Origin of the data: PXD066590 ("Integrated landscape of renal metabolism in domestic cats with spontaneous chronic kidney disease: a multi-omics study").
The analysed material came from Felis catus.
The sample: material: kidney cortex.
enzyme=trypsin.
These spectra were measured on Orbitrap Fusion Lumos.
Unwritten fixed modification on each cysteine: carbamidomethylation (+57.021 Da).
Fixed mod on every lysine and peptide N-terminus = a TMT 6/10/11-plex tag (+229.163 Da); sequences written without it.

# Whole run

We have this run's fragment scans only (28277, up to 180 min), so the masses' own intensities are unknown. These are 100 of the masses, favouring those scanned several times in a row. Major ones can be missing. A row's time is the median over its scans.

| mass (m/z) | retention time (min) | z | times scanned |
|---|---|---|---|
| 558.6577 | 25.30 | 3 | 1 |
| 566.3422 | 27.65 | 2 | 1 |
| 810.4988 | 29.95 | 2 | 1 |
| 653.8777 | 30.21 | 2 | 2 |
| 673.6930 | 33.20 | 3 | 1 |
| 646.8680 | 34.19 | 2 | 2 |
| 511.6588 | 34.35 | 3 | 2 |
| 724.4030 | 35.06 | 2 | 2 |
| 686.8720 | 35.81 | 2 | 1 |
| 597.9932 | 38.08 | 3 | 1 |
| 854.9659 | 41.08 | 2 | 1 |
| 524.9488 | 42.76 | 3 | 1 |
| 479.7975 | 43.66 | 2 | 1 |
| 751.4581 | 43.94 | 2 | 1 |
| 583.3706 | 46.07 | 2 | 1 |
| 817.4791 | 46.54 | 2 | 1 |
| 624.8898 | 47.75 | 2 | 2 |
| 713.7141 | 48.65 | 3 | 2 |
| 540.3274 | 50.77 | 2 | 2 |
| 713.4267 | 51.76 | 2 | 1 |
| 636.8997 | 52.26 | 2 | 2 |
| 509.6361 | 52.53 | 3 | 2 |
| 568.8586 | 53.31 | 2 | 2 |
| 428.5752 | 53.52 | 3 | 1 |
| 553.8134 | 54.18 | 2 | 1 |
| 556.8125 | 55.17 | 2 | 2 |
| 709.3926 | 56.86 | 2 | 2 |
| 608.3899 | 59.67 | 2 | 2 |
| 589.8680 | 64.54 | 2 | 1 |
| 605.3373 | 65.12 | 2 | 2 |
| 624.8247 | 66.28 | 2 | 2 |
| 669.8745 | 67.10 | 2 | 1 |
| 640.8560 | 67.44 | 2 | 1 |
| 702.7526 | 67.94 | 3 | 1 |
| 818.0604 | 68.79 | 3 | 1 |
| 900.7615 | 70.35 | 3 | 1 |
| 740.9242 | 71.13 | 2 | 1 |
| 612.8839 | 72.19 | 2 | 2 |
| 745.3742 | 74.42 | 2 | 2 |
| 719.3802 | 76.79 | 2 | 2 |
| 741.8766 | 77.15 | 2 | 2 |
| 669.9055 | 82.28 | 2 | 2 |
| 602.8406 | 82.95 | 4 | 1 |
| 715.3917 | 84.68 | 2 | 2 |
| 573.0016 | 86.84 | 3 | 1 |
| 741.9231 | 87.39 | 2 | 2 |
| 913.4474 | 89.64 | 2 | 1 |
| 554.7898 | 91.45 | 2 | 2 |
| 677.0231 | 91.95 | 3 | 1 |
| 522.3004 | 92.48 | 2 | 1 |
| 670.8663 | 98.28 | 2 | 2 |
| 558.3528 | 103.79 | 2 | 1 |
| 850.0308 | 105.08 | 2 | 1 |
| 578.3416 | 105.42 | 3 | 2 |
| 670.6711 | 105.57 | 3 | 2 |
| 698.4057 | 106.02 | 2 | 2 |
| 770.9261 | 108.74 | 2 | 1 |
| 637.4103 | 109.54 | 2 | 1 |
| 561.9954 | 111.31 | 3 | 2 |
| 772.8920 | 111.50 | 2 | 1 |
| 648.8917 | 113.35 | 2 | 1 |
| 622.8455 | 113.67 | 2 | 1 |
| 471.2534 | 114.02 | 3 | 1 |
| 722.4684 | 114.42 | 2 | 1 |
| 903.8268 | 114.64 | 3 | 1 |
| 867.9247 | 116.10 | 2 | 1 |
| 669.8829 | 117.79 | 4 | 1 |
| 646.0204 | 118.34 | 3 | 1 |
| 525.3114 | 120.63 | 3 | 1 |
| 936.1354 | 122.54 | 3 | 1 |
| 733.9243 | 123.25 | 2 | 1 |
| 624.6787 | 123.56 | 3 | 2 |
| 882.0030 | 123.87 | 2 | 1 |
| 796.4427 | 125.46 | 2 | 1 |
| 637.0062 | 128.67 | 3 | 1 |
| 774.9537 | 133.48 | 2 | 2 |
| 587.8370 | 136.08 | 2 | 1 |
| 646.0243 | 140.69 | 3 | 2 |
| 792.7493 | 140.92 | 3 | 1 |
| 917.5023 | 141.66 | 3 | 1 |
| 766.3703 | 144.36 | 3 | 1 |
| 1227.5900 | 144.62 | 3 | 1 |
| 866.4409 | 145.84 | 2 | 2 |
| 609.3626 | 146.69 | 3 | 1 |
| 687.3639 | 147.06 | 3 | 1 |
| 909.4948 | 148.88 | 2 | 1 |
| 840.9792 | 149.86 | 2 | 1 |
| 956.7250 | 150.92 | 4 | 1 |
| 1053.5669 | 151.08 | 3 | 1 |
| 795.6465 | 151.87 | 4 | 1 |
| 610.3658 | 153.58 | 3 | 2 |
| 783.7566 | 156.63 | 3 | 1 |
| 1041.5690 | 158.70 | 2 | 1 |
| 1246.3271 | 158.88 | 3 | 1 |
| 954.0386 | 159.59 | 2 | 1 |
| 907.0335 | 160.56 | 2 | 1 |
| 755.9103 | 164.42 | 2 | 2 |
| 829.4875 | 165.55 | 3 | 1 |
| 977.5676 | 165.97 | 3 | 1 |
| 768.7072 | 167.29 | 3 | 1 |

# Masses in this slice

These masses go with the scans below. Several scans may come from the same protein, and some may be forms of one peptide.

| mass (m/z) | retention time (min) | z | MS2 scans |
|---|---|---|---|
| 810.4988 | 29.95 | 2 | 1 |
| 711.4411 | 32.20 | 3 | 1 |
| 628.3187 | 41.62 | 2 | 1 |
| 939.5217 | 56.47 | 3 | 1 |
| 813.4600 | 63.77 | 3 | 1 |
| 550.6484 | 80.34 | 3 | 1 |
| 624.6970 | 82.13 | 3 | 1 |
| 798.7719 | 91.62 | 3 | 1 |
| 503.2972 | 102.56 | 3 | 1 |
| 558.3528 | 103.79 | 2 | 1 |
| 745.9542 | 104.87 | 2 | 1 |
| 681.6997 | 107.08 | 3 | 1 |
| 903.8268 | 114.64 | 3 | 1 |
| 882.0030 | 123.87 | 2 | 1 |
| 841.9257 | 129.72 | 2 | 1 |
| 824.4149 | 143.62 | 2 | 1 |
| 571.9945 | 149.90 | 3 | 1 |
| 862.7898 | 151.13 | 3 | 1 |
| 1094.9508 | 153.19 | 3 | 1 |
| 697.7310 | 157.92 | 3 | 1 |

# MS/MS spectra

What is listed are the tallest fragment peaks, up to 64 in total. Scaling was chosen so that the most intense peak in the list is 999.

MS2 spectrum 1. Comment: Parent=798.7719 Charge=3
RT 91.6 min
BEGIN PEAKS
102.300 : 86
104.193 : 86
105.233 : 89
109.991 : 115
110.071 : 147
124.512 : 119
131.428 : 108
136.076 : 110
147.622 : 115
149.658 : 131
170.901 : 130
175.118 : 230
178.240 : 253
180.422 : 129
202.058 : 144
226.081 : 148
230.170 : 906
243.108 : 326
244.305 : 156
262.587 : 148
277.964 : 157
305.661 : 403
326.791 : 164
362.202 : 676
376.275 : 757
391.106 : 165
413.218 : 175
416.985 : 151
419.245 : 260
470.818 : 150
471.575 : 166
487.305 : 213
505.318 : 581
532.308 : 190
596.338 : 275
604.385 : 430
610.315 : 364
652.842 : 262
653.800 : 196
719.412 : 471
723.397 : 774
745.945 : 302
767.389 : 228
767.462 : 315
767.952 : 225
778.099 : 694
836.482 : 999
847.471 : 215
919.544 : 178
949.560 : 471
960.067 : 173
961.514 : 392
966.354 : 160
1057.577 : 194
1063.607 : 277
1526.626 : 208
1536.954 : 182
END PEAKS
Suggested sequence: HNELLLNQEINQDVEK, confident, 99%
Peak identities: 836.48 b5+, 230.17 tag ion, 723.40 b4+, 376.28 y1+, 362.20 b4++, 505.32 y2+, 719.41 y4+, 949.56 b6+, 604.39 y3+, 305.66 b3++, 961.51 y6+, 610.32 b3+, 243.11 internal-NQ, 1063.61 b7+, 596.34 b8++, 847.47 y5+, 487.31 y2-H2O+, 1057.58 y7-NH3+, 532.31 b7++, 110.07 Imm-H

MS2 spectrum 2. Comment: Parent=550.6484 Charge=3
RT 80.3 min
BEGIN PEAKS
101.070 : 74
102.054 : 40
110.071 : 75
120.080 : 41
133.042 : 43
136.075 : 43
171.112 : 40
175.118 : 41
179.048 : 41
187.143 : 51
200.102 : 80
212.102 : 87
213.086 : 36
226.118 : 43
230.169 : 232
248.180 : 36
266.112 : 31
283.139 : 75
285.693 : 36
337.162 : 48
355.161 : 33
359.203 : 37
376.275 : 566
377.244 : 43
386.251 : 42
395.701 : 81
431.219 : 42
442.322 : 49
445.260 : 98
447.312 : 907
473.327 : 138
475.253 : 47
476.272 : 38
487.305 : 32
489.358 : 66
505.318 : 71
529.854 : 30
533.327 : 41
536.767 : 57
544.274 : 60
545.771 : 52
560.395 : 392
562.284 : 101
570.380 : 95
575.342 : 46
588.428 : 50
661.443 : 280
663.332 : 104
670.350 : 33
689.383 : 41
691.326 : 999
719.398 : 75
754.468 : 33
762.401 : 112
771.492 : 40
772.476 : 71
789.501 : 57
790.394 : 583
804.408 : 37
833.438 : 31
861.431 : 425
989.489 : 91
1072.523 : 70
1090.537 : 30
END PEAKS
Suggested sequence: MGGSEVAQTLAK, confident, 99%
Peak identities: 691.33 b5+, 447.31 y2+, 790.39 b6+, 376.28 y1+, 861.43 b7+, 560.40 y3+, 661.44 y4+, 230.17 tag ion, 762.40 a6+, 663.33 a5+, 562.28 b4+, 989.49 b8+, 200.10 internal-AQ, 101.07 Imm-Q, 772.48 y5-NH3+, 1072.52 b9-H2O+, 544.27 b4-H2O+, 789.50 y5+, 475.25 b3+, 386.25 y5-H2O++, 171.11 internal-VA, 102.05 Imm-E, 771.49 y5-H2O+, 833.44 a7+, 1090.54 b9+

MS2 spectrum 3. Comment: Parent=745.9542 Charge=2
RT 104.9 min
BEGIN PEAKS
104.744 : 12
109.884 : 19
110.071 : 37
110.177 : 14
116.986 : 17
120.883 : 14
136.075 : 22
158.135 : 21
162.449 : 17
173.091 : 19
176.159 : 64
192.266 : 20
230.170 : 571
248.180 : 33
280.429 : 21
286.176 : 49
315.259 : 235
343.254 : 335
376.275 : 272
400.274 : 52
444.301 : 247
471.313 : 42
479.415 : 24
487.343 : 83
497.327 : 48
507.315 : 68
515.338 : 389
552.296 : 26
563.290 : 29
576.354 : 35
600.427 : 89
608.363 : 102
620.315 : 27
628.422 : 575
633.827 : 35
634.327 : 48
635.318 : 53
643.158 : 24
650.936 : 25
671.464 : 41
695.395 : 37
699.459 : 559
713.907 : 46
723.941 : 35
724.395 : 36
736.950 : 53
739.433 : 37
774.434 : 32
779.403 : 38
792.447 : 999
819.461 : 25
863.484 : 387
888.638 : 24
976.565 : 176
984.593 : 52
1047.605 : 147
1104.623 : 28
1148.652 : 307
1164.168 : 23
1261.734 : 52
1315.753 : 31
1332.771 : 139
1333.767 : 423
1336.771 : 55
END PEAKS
Suggested sequence: ITALAPSTMK, confident, 99%
Peak identities: 792.45 y5+, 628.42 b4+, 230.17 tag ion, 699.46 b5+, 515.34 b3+, 863.48 y6+, 343.25 b1+, 1148.65 y9+, 376.28 y1+, 444.30 b2+, 315.26 a1+, 976.57 y7+, 1047.61 y8+, 608.36 y3+, 600.43 a4+, 487.34 a3+, 507.32 y2+, 736.95 p-H2O++, 984.59 b8+, 286.18 internal-TAL, 497.33 b3-H2O+, 671.46 a5+, 695.40 y4+, 774.43 y5-H2O+, 173.09 internal-TA

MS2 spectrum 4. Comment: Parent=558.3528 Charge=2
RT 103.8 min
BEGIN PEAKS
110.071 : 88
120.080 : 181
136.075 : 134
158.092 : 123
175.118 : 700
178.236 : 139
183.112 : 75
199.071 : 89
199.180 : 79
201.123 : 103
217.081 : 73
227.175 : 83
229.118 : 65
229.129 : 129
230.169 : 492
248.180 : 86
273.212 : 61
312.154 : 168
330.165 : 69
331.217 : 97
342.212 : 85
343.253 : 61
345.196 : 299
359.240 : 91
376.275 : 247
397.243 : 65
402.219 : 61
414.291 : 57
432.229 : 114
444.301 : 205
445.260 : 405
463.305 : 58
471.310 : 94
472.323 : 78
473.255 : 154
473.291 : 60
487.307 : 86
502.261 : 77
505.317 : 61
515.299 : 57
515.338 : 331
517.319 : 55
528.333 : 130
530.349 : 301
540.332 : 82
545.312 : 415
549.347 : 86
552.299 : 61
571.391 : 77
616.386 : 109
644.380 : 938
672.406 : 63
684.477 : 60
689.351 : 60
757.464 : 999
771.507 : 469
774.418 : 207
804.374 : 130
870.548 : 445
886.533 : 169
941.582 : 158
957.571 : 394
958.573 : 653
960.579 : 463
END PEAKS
Suggested sequence: DSLVLLAR, confident, 99%
Peak identities: 757.46 b5+, 644.38 b4+, 175.12 y1+, 230.17 tag ion, 771.51 y7+, 870.55 b6+, 545.31 b3+, 345.20 b1+, 941.58 b7+, 229.13 y2-NH3+, 158.09 y1-NH3+, 432.23 b2+, 616.39 a4+, 201.12 internal-SL, 359.24 y3+, 549.35 p-H2O++, 342.21 y3-NH3+, 227.18 internal-LL, 199.18 internal-LL-CO, 472.32 y4+, 571.39 y5+, 183.11 internal-SL-H2O, 684.48 y6+, 517.32 a3+

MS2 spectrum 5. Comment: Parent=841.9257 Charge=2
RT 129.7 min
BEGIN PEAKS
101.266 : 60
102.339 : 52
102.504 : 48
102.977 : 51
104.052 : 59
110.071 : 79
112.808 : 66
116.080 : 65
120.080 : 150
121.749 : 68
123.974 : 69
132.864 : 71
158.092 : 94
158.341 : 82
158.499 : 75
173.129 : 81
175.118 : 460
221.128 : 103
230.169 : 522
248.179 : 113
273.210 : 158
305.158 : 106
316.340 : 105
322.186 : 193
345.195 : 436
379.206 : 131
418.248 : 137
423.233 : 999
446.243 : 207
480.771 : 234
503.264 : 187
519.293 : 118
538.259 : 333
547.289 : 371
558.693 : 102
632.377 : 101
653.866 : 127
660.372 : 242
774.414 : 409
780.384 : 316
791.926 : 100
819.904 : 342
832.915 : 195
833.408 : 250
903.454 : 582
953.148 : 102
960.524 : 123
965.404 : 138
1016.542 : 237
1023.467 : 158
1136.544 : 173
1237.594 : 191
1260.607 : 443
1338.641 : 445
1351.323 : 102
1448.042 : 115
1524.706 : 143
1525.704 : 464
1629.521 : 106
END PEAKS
Suggested sequence: unassigned

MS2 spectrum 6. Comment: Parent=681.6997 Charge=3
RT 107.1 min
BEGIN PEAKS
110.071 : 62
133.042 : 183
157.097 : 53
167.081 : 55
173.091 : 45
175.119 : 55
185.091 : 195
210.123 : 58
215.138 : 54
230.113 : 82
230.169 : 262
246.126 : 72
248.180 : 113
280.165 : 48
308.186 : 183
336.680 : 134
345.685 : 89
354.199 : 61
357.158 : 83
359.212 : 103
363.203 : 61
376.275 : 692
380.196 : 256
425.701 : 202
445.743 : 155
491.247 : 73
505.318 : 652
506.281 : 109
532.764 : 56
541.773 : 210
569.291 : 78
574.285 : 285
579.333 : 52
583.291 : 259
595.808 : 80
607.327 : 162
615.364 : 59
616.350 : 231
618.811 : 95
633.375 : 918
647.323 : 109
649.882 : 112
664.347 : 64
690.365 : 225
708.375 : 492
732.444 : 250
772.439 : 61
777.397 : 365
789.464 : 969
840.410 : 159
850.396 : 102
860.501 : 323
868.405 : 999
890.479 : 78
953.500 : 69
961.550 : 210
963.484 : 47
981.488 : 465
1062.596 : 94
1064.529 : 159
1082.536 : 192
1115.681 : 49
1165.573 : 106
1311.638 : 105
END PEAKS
Suggested sequence: EFTTCLTTAGVQEK, confident, 99%
Peak identities: 868.41 b5+, 789.46 y5+, 633.38 y3+, 376.28 y1+, 505.32 y2+, 708.38 b4+, 981.49 b6+, 860.50 y6+, 230.17 tag ion, 732.44 y4+, 616.35 y3-NH3+, 690.37 b4-H2O+, 961.55 y7+, 1082.54 b7+, 133.04 Imm-C(cam), 308.19 y3-H2O++, 607.33 b3+, 1064.53 b7-H2O+, 840.41 a5+, 506.28 b2+, 1165.57 b8-H2O+, 1311.64 b10+, 359.21 b1+, 850.40 b5-H2O+, 1062.60 y8+, 230.11 internal-TAG, 953.50 a6+, 772.44 y5-NH3+, 615.36 y3-H2O+, 215.14 internal-LT, 157.10 internal-GV, 579.33 a3+, 963.48 b6-H2O+, 173.09 internal-TA

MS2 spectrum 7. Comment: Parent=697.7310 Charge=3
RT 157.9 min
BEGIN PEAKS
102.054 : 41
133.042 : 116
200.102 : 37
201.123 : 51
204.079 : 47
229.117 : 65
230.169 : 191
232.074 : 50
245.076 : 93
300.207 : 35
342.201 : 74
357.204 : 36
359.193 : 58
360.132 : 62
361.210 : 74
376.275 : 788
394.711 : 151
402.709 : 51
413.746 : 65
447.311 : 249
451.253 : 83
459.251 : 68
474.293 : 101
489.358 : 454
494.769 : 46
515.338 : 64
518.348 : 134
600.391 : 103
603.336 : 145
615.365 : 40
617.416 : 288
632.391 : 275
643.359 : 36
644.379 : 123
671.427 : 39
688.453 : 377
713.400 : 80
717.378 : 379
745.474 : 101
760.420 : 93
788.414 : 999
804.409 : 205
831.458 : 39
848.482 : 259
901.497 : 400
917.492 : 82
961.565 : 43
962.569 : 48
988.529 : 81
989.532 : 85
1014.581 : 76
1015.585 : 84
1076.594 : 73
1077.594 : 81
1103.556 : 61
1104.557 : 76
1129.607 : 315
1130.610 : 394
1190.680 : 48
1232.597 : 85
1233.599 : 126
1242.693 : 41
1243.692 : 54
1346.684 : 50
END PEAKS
Suggested sequence: MIENAILDLCAQLK via the M+1 peak, fairly confident, 90%
Peak identities: 788.41 b5+, 376.28 y1+, 489.36 y2+, 901.50 b6+, 1130.61 b8+ isotope, 717.38 b4+, 688.45 y4+, 1129.61 b8+, 617.42 y3+, 848.48 y5+, 230.17 tag ion, 603.34 b3+, 133.04 Imm-C(cam), 600.39 y3-NH3+, 474.29 b2+, 760.42 a5+, 1015.59 b7+ isotope, 1077.59 y7+ isotope, 1014.58 b7+, 342.20 internal-ILD, 361.21 b1+, 1076.59 y7+, 229.12 internal-LD, 360.13 internal-CAQ, 1243.69 b9+ isotope, 201.12 internal-LD-CO, 232.07 internal-CA, 962.57 y6+ isotope, 204.08 internal-CA-CO, 961.57 y6+, 1242.69 b9+, 102.05 Imm-E, 671.43 y4-NH3+, 831.46 y5-NH3+, 200.10 internal-AQ

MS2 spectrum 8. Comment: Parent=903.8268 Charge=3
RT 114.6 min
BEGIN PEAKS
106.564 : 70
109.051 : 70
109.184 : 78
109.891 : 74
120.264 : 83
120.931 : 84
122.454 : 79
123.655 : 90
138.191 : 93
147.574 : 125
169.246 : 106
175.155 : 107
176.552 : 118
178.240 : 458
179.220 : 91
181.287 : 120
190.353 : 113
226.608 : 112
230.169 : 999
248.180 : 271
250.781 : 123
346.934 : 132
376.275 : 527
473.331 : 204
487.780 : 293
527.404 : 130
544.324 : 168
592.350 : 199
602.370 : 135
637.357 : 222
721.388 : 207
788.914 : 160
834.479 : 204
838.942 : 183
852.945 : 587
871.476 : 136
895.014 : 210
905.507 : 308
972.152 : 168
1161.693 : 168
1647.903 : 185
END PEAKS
Suggested sequence: EKEELWTSNEVALETDK via the M+1 peak, confident, 99%
Peak identities: 230.17 tag ion, 852.95 b10++, 376.28 y1+, 905.51 y6+, 487.78 b4++, 637.36 b6++, 721.39 y4+, 834.48 y5+, 592.35 y3+, 544.32 b5++

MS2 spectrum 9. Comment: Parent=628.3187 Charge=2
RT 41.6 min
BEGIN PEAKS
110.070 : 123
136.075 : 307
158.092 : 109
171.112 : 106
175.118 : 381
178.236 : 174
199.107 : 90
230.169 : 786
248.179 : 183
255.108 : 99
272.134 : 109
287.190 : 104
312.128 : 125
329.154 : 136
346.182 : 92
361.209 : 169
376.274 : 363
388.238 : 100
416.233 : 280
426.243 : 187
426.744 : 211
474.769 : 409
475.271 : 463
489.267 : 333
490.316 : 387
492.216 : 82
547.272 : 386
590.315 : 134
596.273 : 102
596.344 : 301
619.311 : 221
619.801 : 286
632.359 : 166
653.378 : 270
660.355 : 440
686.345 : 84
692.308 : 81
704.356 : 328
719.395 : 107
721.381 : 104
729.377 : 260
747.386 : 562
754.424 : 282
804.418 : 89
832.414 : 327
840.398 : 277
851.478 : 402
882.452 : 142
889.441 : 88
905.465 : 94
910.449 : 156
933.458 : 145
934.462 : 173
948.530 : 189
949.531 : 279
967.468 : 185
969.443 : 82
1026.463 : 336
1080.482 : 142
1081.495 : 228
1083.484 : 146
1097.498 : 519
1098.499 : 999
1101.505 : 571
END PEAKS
Suggested sequence: GEMLSYGNR, confident, 99%
Peak identities: 230.17 tag ion, 747.39 b5+, 660.36 b4+, 547.27 b3+, 175.12 y1+, 136.08 Imm-Y, 619.80 p-NH3++, 416.23 b2+, 840.40 y7+, 729.38 b5-H2O+, 619.31 p-H2O++, 967.47 b7+, 632.36 a4+, 910.45 b6+, 882.45 a6+, 329.15 y3-NH3+, 272.13 y2-NH3+, 158.09 y1-NH3+, 719.40 a5+, 287.19 b1+, 596.27 y5+, 388.24 a2+, 346.18 y3+, 492.22 y4-NH3+, 969.44 y8+

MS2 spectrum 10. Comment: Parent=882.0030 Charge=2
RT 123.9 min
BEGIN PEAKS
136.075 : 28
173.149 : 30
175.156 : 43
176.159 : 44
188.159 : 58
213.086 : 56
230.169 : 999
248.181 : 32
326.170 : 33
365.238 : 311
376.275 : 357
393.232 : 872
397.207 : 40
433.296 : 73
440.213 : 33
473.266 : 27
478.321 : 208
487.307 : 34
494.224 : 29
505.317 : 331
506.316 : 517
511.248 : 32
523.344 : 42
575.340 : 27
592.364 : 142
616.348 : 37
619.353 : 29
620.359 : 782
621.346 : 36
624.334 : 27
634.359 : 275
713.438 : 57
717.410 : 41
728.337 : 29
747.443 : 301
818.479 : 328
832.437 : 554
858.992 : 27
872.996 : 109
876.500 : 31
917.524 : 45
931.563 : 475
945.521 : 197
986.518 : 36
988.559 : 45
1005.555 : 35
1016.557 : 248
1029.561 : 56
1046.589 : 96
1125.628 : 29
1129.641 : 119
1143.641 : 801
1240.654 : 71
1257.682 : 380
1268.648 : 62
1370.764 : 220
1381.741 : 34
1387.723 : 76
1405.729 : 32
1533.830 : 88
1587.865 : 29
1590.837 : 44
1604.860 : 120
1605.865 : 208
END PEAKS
Suggested sequence: YINPDLALEEK, confident, 99%
Peak identities: 230.17 tag ion, 393.23 b1+, 1143.64 y8+, 620.36 b3+, 832.44 b5+, 506.32 b2+, 931.56 y6+, 1257.68 y9+, 376.28 y1+, 505.32 y2+, 818.48 y5+, 365.24 a1+, 747.44 y4+, 634.36 y3+, 1016.56 b7+, 1370.76 y10+, 478.32 a2+, 945.52 b6+, 592.36 a3+, 1129.64 b8+, 873.00 p-H2O++, 1046.59 y7+, 1387.72 b10+, 213.09 internal-PD, 1029.56 y7-NH3+, 988.56 a7+, 917.52 a6+, 717.41 b4+, 397.21 internal-PDLA, 616.35 y3-H2O+, 487.31 y2-H2O+, 326.17 internal-PDL, 440.21 internal-INPD, 1125.63 y8-H2O+, 136.08 Imm-Y

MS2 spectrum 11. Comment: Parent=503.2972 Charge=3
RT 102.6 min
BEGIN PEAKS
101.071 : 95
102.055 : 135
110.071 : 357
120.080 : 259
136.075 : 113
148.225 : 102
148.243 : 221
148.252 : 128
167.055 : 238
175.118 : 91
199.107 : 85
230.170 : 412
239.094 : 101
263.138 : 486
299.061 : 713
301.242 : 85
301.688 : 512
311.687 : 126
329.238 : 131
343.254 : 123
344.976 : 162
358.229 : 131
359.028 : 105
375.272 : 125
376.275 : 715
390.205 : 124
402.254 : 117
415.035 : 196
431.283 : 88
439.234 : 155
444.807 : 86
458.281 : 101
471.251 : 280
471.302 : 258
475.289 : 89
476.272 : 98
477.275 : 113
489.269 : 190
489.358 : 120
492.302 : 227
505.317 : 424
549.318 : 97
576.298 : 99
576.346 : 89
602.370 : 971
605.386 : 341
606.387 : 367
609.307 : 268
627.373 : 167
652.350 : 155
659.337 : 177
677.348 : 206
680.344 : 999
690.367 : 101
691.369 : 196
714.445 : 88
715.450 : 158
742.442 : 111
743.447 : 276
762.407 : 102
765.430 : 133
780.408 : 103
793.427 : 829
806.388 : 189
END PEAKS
Suggested sequence: YESALLPEK, confident, 99%
Peak identities: 680.34 b4+, 602.37 y3+, 793.43 b5+, 376.28 y1+, 301.69 y3++, 505.32 y2+, 230.17 tag ion, 609.31 b3+, 715.45 y4+, 652.35 a4+, 102.06 Imm-E, 765.43 a5+, 358.23 y4++, 136.08 Imm-Y, 549.32 y8-H2O++

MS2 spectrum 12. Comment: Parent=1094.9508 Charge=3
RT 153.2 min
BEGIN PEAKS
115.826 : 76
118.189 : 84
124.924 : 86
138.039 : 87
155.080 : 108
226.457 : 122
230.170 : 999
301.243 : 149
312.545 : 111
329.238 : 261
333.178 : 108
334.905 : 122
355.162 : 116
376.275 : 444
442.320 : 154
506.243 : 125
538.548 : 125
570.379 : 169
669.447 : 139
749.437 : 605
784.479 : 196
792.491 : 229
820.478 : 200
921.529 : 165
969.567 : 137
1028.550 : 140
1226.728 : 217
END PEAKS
Suggested sequence: VLQVDESIIKPEQEFFTAPFEK via the M+1 peak, confident, 99%
Peak identities: 230.17 tag ion, 749.44 y4+, 376.28 y1+, 329.24 b1+, 792.49 b10++, 820.48 y5+, 784.48 b5+, 570.38 b3+, 921.53 y6+, 442.32 b2+, 301.24 a1+, 1028.55 y13++, 669.45 b4+, 969.57 b13++, 355.16 internal-PEQ

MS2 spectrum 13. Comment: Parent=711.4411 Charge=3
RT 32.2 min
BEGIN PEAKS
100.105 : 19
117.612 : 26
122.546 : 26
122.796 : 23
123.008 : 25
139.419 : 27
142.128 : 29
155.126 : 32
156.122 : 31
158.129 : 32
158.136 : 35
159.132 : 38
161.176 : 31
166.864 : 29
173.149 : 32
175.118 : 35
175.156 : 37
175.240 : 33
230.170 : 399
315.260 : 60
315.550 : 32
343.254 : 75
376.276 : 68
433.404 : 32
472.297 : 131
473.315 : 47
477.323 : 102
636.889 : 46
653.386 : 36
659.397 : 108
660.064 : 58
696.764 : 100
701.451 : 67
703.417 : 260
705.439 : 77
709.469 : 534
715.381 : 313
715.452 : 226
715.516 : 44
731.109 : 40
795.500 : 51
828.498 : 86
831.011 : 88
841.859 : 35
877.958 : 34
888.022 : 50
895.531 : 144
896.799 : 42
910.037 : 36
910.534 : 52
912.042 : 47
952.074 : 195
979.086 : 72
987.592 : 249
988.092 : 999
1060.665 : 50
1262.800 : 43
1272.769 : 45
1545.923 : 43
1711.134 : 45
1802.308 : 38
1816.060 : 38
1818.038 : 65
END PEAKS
Suggested sequence: LEAGDKKPETK, confident, 99%
Peak identities: 709.47 y6++, 230.17 tag ion, 715.38 b5+, 703.42 y4+, 715.45 b7++, 895.53 y10++, 472.30 b2+, 477.32 y2+, 831.01 y9++, 828.50 b9++, 705.44 p-H2O+++, 343.25 b1+, 376.28 y1+, 315.26 a1+, 795.50 y8++, 1060.67 y5+

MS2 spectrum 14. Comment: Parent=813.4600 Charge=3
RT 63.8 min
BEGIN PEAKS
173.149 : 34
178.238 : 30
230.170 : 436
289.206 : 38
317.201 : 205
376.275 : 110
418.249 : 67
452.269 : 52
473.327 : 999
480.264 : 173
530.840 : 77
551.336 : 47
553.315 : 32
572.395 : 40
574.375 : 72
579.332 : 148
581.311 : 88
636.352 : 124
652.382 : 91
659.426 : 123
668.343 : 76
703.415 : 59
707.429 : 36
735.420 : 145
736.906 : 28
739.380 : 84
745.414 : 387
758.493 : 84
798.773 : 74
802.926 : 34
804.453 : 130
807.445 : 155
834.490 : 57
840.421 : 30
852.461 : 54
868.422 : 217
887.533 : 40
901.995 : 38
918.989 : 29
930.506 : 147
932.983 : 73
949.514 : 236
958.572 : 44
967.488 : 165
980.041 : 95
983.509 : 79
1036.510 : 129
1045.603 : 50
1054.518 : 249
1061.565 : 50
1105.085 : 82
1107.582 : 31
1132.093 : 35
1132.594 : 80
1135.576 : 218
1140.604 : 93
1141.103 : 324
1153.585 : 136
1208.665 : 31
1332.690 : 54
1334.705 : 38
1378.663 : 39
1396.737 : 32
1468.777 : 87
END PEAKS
Suggested sequence: unidentified
A peptide near this m/z would explain some peaks: STYSAEVSVPK, charge 2, m/z 813.46; its peaks: 376.28 y1+, 418.25 b2+, 473.33 y2+, 572.40 y3+, 581.31 b3+, 659.43 y4+, 668.34 b4+, 739.38 b5+, 758.49 y5+, 868.42 b6+, 958.57 y7+, 967.49 b7+, 1045.60 y8+, 1054.52 b8+, 1208.67 y9+

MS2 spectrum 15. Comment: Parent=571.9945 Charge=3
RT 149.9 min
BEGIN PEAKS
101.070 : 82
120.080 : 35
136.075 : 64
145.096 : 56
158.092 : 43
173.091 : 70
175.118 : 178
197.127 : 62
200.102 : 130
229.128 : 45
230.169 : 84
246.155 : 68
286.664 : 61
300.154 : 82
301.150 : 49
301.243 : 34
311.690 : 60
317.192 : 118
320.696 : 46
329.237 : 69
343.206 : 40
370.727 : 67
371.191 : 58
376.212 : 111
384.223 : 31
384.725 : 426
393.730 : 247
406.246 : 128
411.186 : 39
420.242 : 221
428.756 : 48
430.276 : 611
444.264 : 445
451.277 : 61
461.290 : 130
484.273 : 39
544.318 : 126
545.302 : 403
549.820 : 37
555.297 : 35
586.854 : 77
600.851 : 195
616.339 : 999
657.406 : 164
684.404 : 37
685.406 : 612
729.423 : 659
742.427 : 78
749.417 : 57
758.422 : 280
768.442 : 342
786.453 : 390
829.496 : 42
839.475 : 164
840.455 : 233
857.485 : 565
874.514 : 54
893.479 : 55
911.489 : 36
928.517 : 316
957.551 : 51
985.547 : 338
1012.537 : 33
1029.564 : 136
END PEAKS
Suggested sequence: no confident match

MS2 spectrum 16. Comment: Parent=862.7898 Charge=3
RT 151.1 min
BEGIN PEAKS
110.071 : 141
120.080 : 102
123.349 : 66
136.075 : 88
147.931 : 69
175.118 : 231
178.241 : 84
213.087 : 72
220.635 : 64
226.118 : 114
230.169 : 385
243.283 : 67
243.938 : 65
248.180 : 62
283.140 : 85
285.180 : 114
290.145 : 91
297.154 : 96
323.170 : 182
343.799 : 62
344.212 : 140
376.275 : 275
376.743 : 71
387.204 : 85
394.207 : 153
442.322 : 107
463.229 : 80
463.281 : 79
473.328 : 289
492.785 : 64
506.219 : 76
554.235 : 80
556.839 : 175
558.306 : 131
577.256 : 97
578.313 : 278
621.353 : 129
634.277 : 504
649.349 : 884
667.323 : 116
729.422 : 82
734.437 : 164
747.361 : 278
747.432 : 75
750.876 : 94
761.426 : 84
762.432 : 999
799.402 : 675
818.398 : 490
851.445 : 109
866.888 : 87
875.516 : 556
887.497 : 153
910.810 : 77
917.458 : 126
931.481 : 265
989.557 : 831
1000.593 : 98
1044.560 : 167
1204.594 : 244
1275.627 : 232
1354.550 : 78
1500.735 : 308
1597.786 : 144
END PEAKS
Suggested sequence: NFSAIINPPQACILAIGASEDR, confident, 99%
Peak identities: 762.43 b5+, 649.35 b4+, 989.56 b7+, 799.40 y15++, 875.52 b6+, 634.28 y6+, 818.40 y8+, 230.17 tag ion, 1500.74 y14+, 747.36 y7+, 578.31 b3+, 931.48 y9+, 1204.59 y11+, 1275.63 y12+, 175.12 y1+, 323.17 internal-PPQ, 1044.56 y10+, 734.44 a5+, 394.21 internal-PPQA, 1597.79 y15+, 344.21 b1+, 621.35 a4+, 667.32 internal-PPQACI, 226.12 internal-PQ, 120.08 Imm-F, 577.26 y5+, 297.15 internal-PQA, 750.88 y14++, 290.15 y2+, 387.20 internal-CIL, 554.24 internal-PPQAC, 463.28 a2+, 506.22 y4+

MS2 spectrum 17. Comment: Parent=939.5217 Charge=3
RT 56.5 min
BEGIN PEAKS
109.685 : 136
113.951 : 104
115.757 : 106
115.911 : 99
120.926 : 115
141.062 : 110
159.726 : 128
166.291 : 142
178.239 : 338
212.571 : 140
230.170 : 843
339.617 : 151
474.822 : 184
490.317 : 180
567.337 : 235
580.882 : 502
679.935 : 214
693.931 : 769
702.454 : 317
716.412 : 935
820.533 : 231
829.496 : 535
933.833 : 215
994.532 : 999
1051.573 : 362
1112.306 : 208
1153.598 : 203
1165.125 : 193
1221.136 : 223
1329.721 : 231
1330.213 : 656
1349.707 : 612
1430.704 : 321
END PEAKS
Suggested sequence: KDTKPEPMEEDLPENK, fairly confident, 90%
Peak identities: 994.53 b11++, 716.41 y4+, 230.17 tag ion, 693.93 b6++, 829.50 y5+, 580.88 b4++, 1430.70 y10+, 702.45 b2+, 1221.14 b15++, 490.32 y2+

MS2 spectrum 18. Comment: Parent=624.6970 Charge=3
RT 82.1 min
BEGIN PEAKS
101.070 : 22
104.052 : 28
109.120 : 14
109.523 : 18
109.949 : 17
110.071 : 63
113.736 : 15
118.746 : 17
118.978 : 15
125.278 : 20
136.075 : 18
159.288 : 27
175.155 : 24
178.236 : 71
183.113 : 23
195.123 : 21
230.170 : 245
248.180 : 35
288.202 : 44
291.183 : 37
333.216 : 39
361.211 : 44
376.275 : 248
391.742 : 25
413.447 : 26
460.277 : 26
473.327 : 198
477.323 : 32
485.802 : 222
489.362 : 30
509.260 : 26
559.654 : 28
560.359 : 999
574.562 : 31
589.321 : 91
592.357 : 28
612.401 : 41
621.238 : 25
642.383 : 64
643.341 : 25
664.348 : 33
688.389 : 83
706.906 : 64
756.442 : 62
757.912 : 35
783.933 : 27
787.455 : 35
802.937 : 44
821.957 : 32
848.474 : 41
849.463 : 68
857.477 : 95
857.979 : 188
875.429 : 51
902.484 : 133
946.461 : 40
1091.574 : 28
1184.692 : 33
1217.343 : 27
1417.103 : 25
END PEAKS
Suggested sequence: MVEVVDNNLRPK, confident, 99%
Peak identities: 376.28 y1+, 230.17 tag ion, 485.80 y6++, 473.33 y2+, 902.48 b6+, 589.32 b3+, 688.39 b4+, 706.91 y10++, 642.38 y9++, 756.44 y11++, 361.21 b1+, 612.40 y3-NH3+, 333.22 a1+, 787.46 b5+, 1184.69 y8+, 104.05 Imm-M, 460.28 b2+

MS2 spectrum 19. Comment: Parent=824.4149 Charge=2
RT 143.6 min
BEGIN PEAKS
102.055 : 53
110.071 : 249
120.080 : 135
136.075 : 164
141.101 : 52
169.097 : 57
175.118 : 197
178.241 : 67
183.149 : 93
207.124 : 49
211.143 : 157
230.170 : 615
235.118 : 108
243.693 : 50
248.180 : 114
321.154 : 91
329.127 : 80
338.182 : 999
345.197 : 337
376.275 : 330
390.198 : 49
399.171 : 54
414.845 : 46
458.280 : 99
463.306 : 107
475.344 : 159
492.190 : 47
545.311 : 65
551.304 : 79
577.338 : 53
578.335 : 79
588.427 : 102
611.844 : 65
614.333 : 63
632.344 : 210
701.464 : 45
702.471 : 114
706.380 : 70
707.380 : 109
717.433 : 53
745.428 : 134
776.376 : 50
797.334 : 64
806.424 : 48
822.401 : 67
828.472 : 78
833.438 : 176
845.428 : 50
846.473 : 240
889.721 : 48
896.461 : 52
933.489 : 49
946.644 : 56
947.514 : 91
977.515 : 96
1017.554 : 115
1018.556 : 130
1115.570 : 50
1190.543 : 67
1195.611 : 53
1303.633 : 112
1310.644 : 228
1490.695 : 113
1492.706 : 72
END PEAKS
Suggested sequence: DISSITMFADYR, confident, 99%
Peak identities: 338.18 y2+, 230.17 tag ion, 345.20 b1+, 846.47 b6+, 1310.64 b10+, 632.34 b4+, 175.12 y1+, 136.08 Imm-Y, 120.08 Imm-F, 745.43 b5+, 1303.63 y11+, 458.28 b2+, 977.52 b7+, 321.15 y2-NH3+, 1190.54 y10+, 545.31 b3+, 614.33 b4-H2O+, 717.43 a5+, 1195.61 b9+

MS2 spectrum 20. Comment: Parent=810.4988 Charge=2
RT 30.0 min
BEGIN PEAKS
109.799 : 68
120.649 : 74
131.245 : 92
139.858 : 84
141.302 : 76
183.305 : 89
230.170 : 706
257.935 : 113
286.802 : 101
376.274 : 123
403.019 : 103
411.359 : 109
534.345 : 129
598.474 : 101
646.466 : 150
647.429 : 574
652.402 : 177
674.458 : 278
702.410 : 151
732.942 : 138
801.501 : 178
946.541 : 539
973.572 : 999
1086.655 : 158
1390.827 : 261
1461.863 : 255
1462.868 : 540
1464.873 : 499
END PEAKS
Suggested sequence: SKPSDLGTK, confident, 98%
Peak identities: 973.57 b5+, 230.17 tag ion, 647.43 y4+, 946.54 y7+, 674.46 b2+, 801.50 p-H2O++, 652.40 y8++, 1086.66 b6+, 646.47 a2+, 534.35 y3+, 376.27 y1+

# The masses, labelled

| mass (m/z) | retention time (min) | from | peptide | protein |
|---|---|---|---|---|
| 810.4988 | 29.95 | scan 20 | SKPSDLGTK | STIP1 |
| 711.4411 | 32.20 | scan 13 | LEAGDKKPETK | NDUFS3 |
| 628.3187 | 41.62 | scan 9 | GEMLSYGNR | C9orf64 |
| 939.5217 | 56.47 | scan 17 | KDTKPEPMEEDLPENK | STIP1 |
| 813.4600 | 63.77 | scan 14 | unknown | - |
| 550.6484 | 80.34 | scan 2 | MGGSEVAQTLAK | RNPEP |
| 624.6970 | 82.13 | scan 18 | MVEVVDNNLRPK | ANO6 |
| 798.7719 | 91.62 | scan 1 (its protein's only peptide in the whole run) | HNELLLNQEINQDVEK | SYNE2 (rests on one peptide) |
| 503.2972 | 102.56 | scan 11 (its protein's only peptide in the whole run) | YESALLPEK | TMEM126A (rests on one peptide) |
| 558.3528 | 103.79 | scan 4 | DSLVLLAR | CIAO1 |
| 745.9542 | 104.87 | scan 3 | ITALAPSTMK | ACTB |
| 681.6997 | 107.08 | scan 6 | EFTTCLTTAGVQEK | FAM114A2 |
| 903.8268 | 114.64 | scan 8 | EKEELWTSNEVALETDK via the M+1 peak | FAM114A2 |
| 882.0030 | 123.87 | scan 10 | YINPDLALEEK | STIP1 |
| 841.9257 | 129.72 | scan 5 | unknown | - |
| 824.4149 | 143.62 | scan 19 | DISSITMFADYR | C9orf64 |
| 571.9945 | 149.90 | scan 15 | unknown | - |
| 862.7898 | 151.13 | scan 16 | NFSAIINPPQACILAIGASEDR | DLAT |
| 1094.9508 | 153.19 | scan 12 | VLQVDESIIKPEQEFFTAPFEK via the M+1 peak | ANO6 |
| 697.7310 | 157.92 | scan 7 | MIENAILDLCAQLK via the M+1 peak | ACOX3 |

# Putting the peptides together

- Scans 6 and 8: 2 peptides of Family with sequence similarity 114 member A2 (FAM114A2, A0ABI7X1I5). These scans cover residues 292-308 and 509-522 of its 569 residues.
- Scans 9 and 19: 2 peptides of Queuosine 5'-phosphate N-glycosylase/hydrolase (C9orf64, A0ABI7WK26). These scans cover residues 230-241 and 265-273 of its 341 residues.
- Scans 10, 17 and 20: 3 peptides of Stress-induced-phosphoprotein 1 (STIP1, A0ABI8AM07). These scans cover residues 161-169, 207-222 and 354-364 of its 630 residues.
- Scans 12 and 18: 2 peptides of Anoctamin (ANO6, A0ABI8AKQ5). These scans cover residues 189-210 and 919-930 of its 932 residues.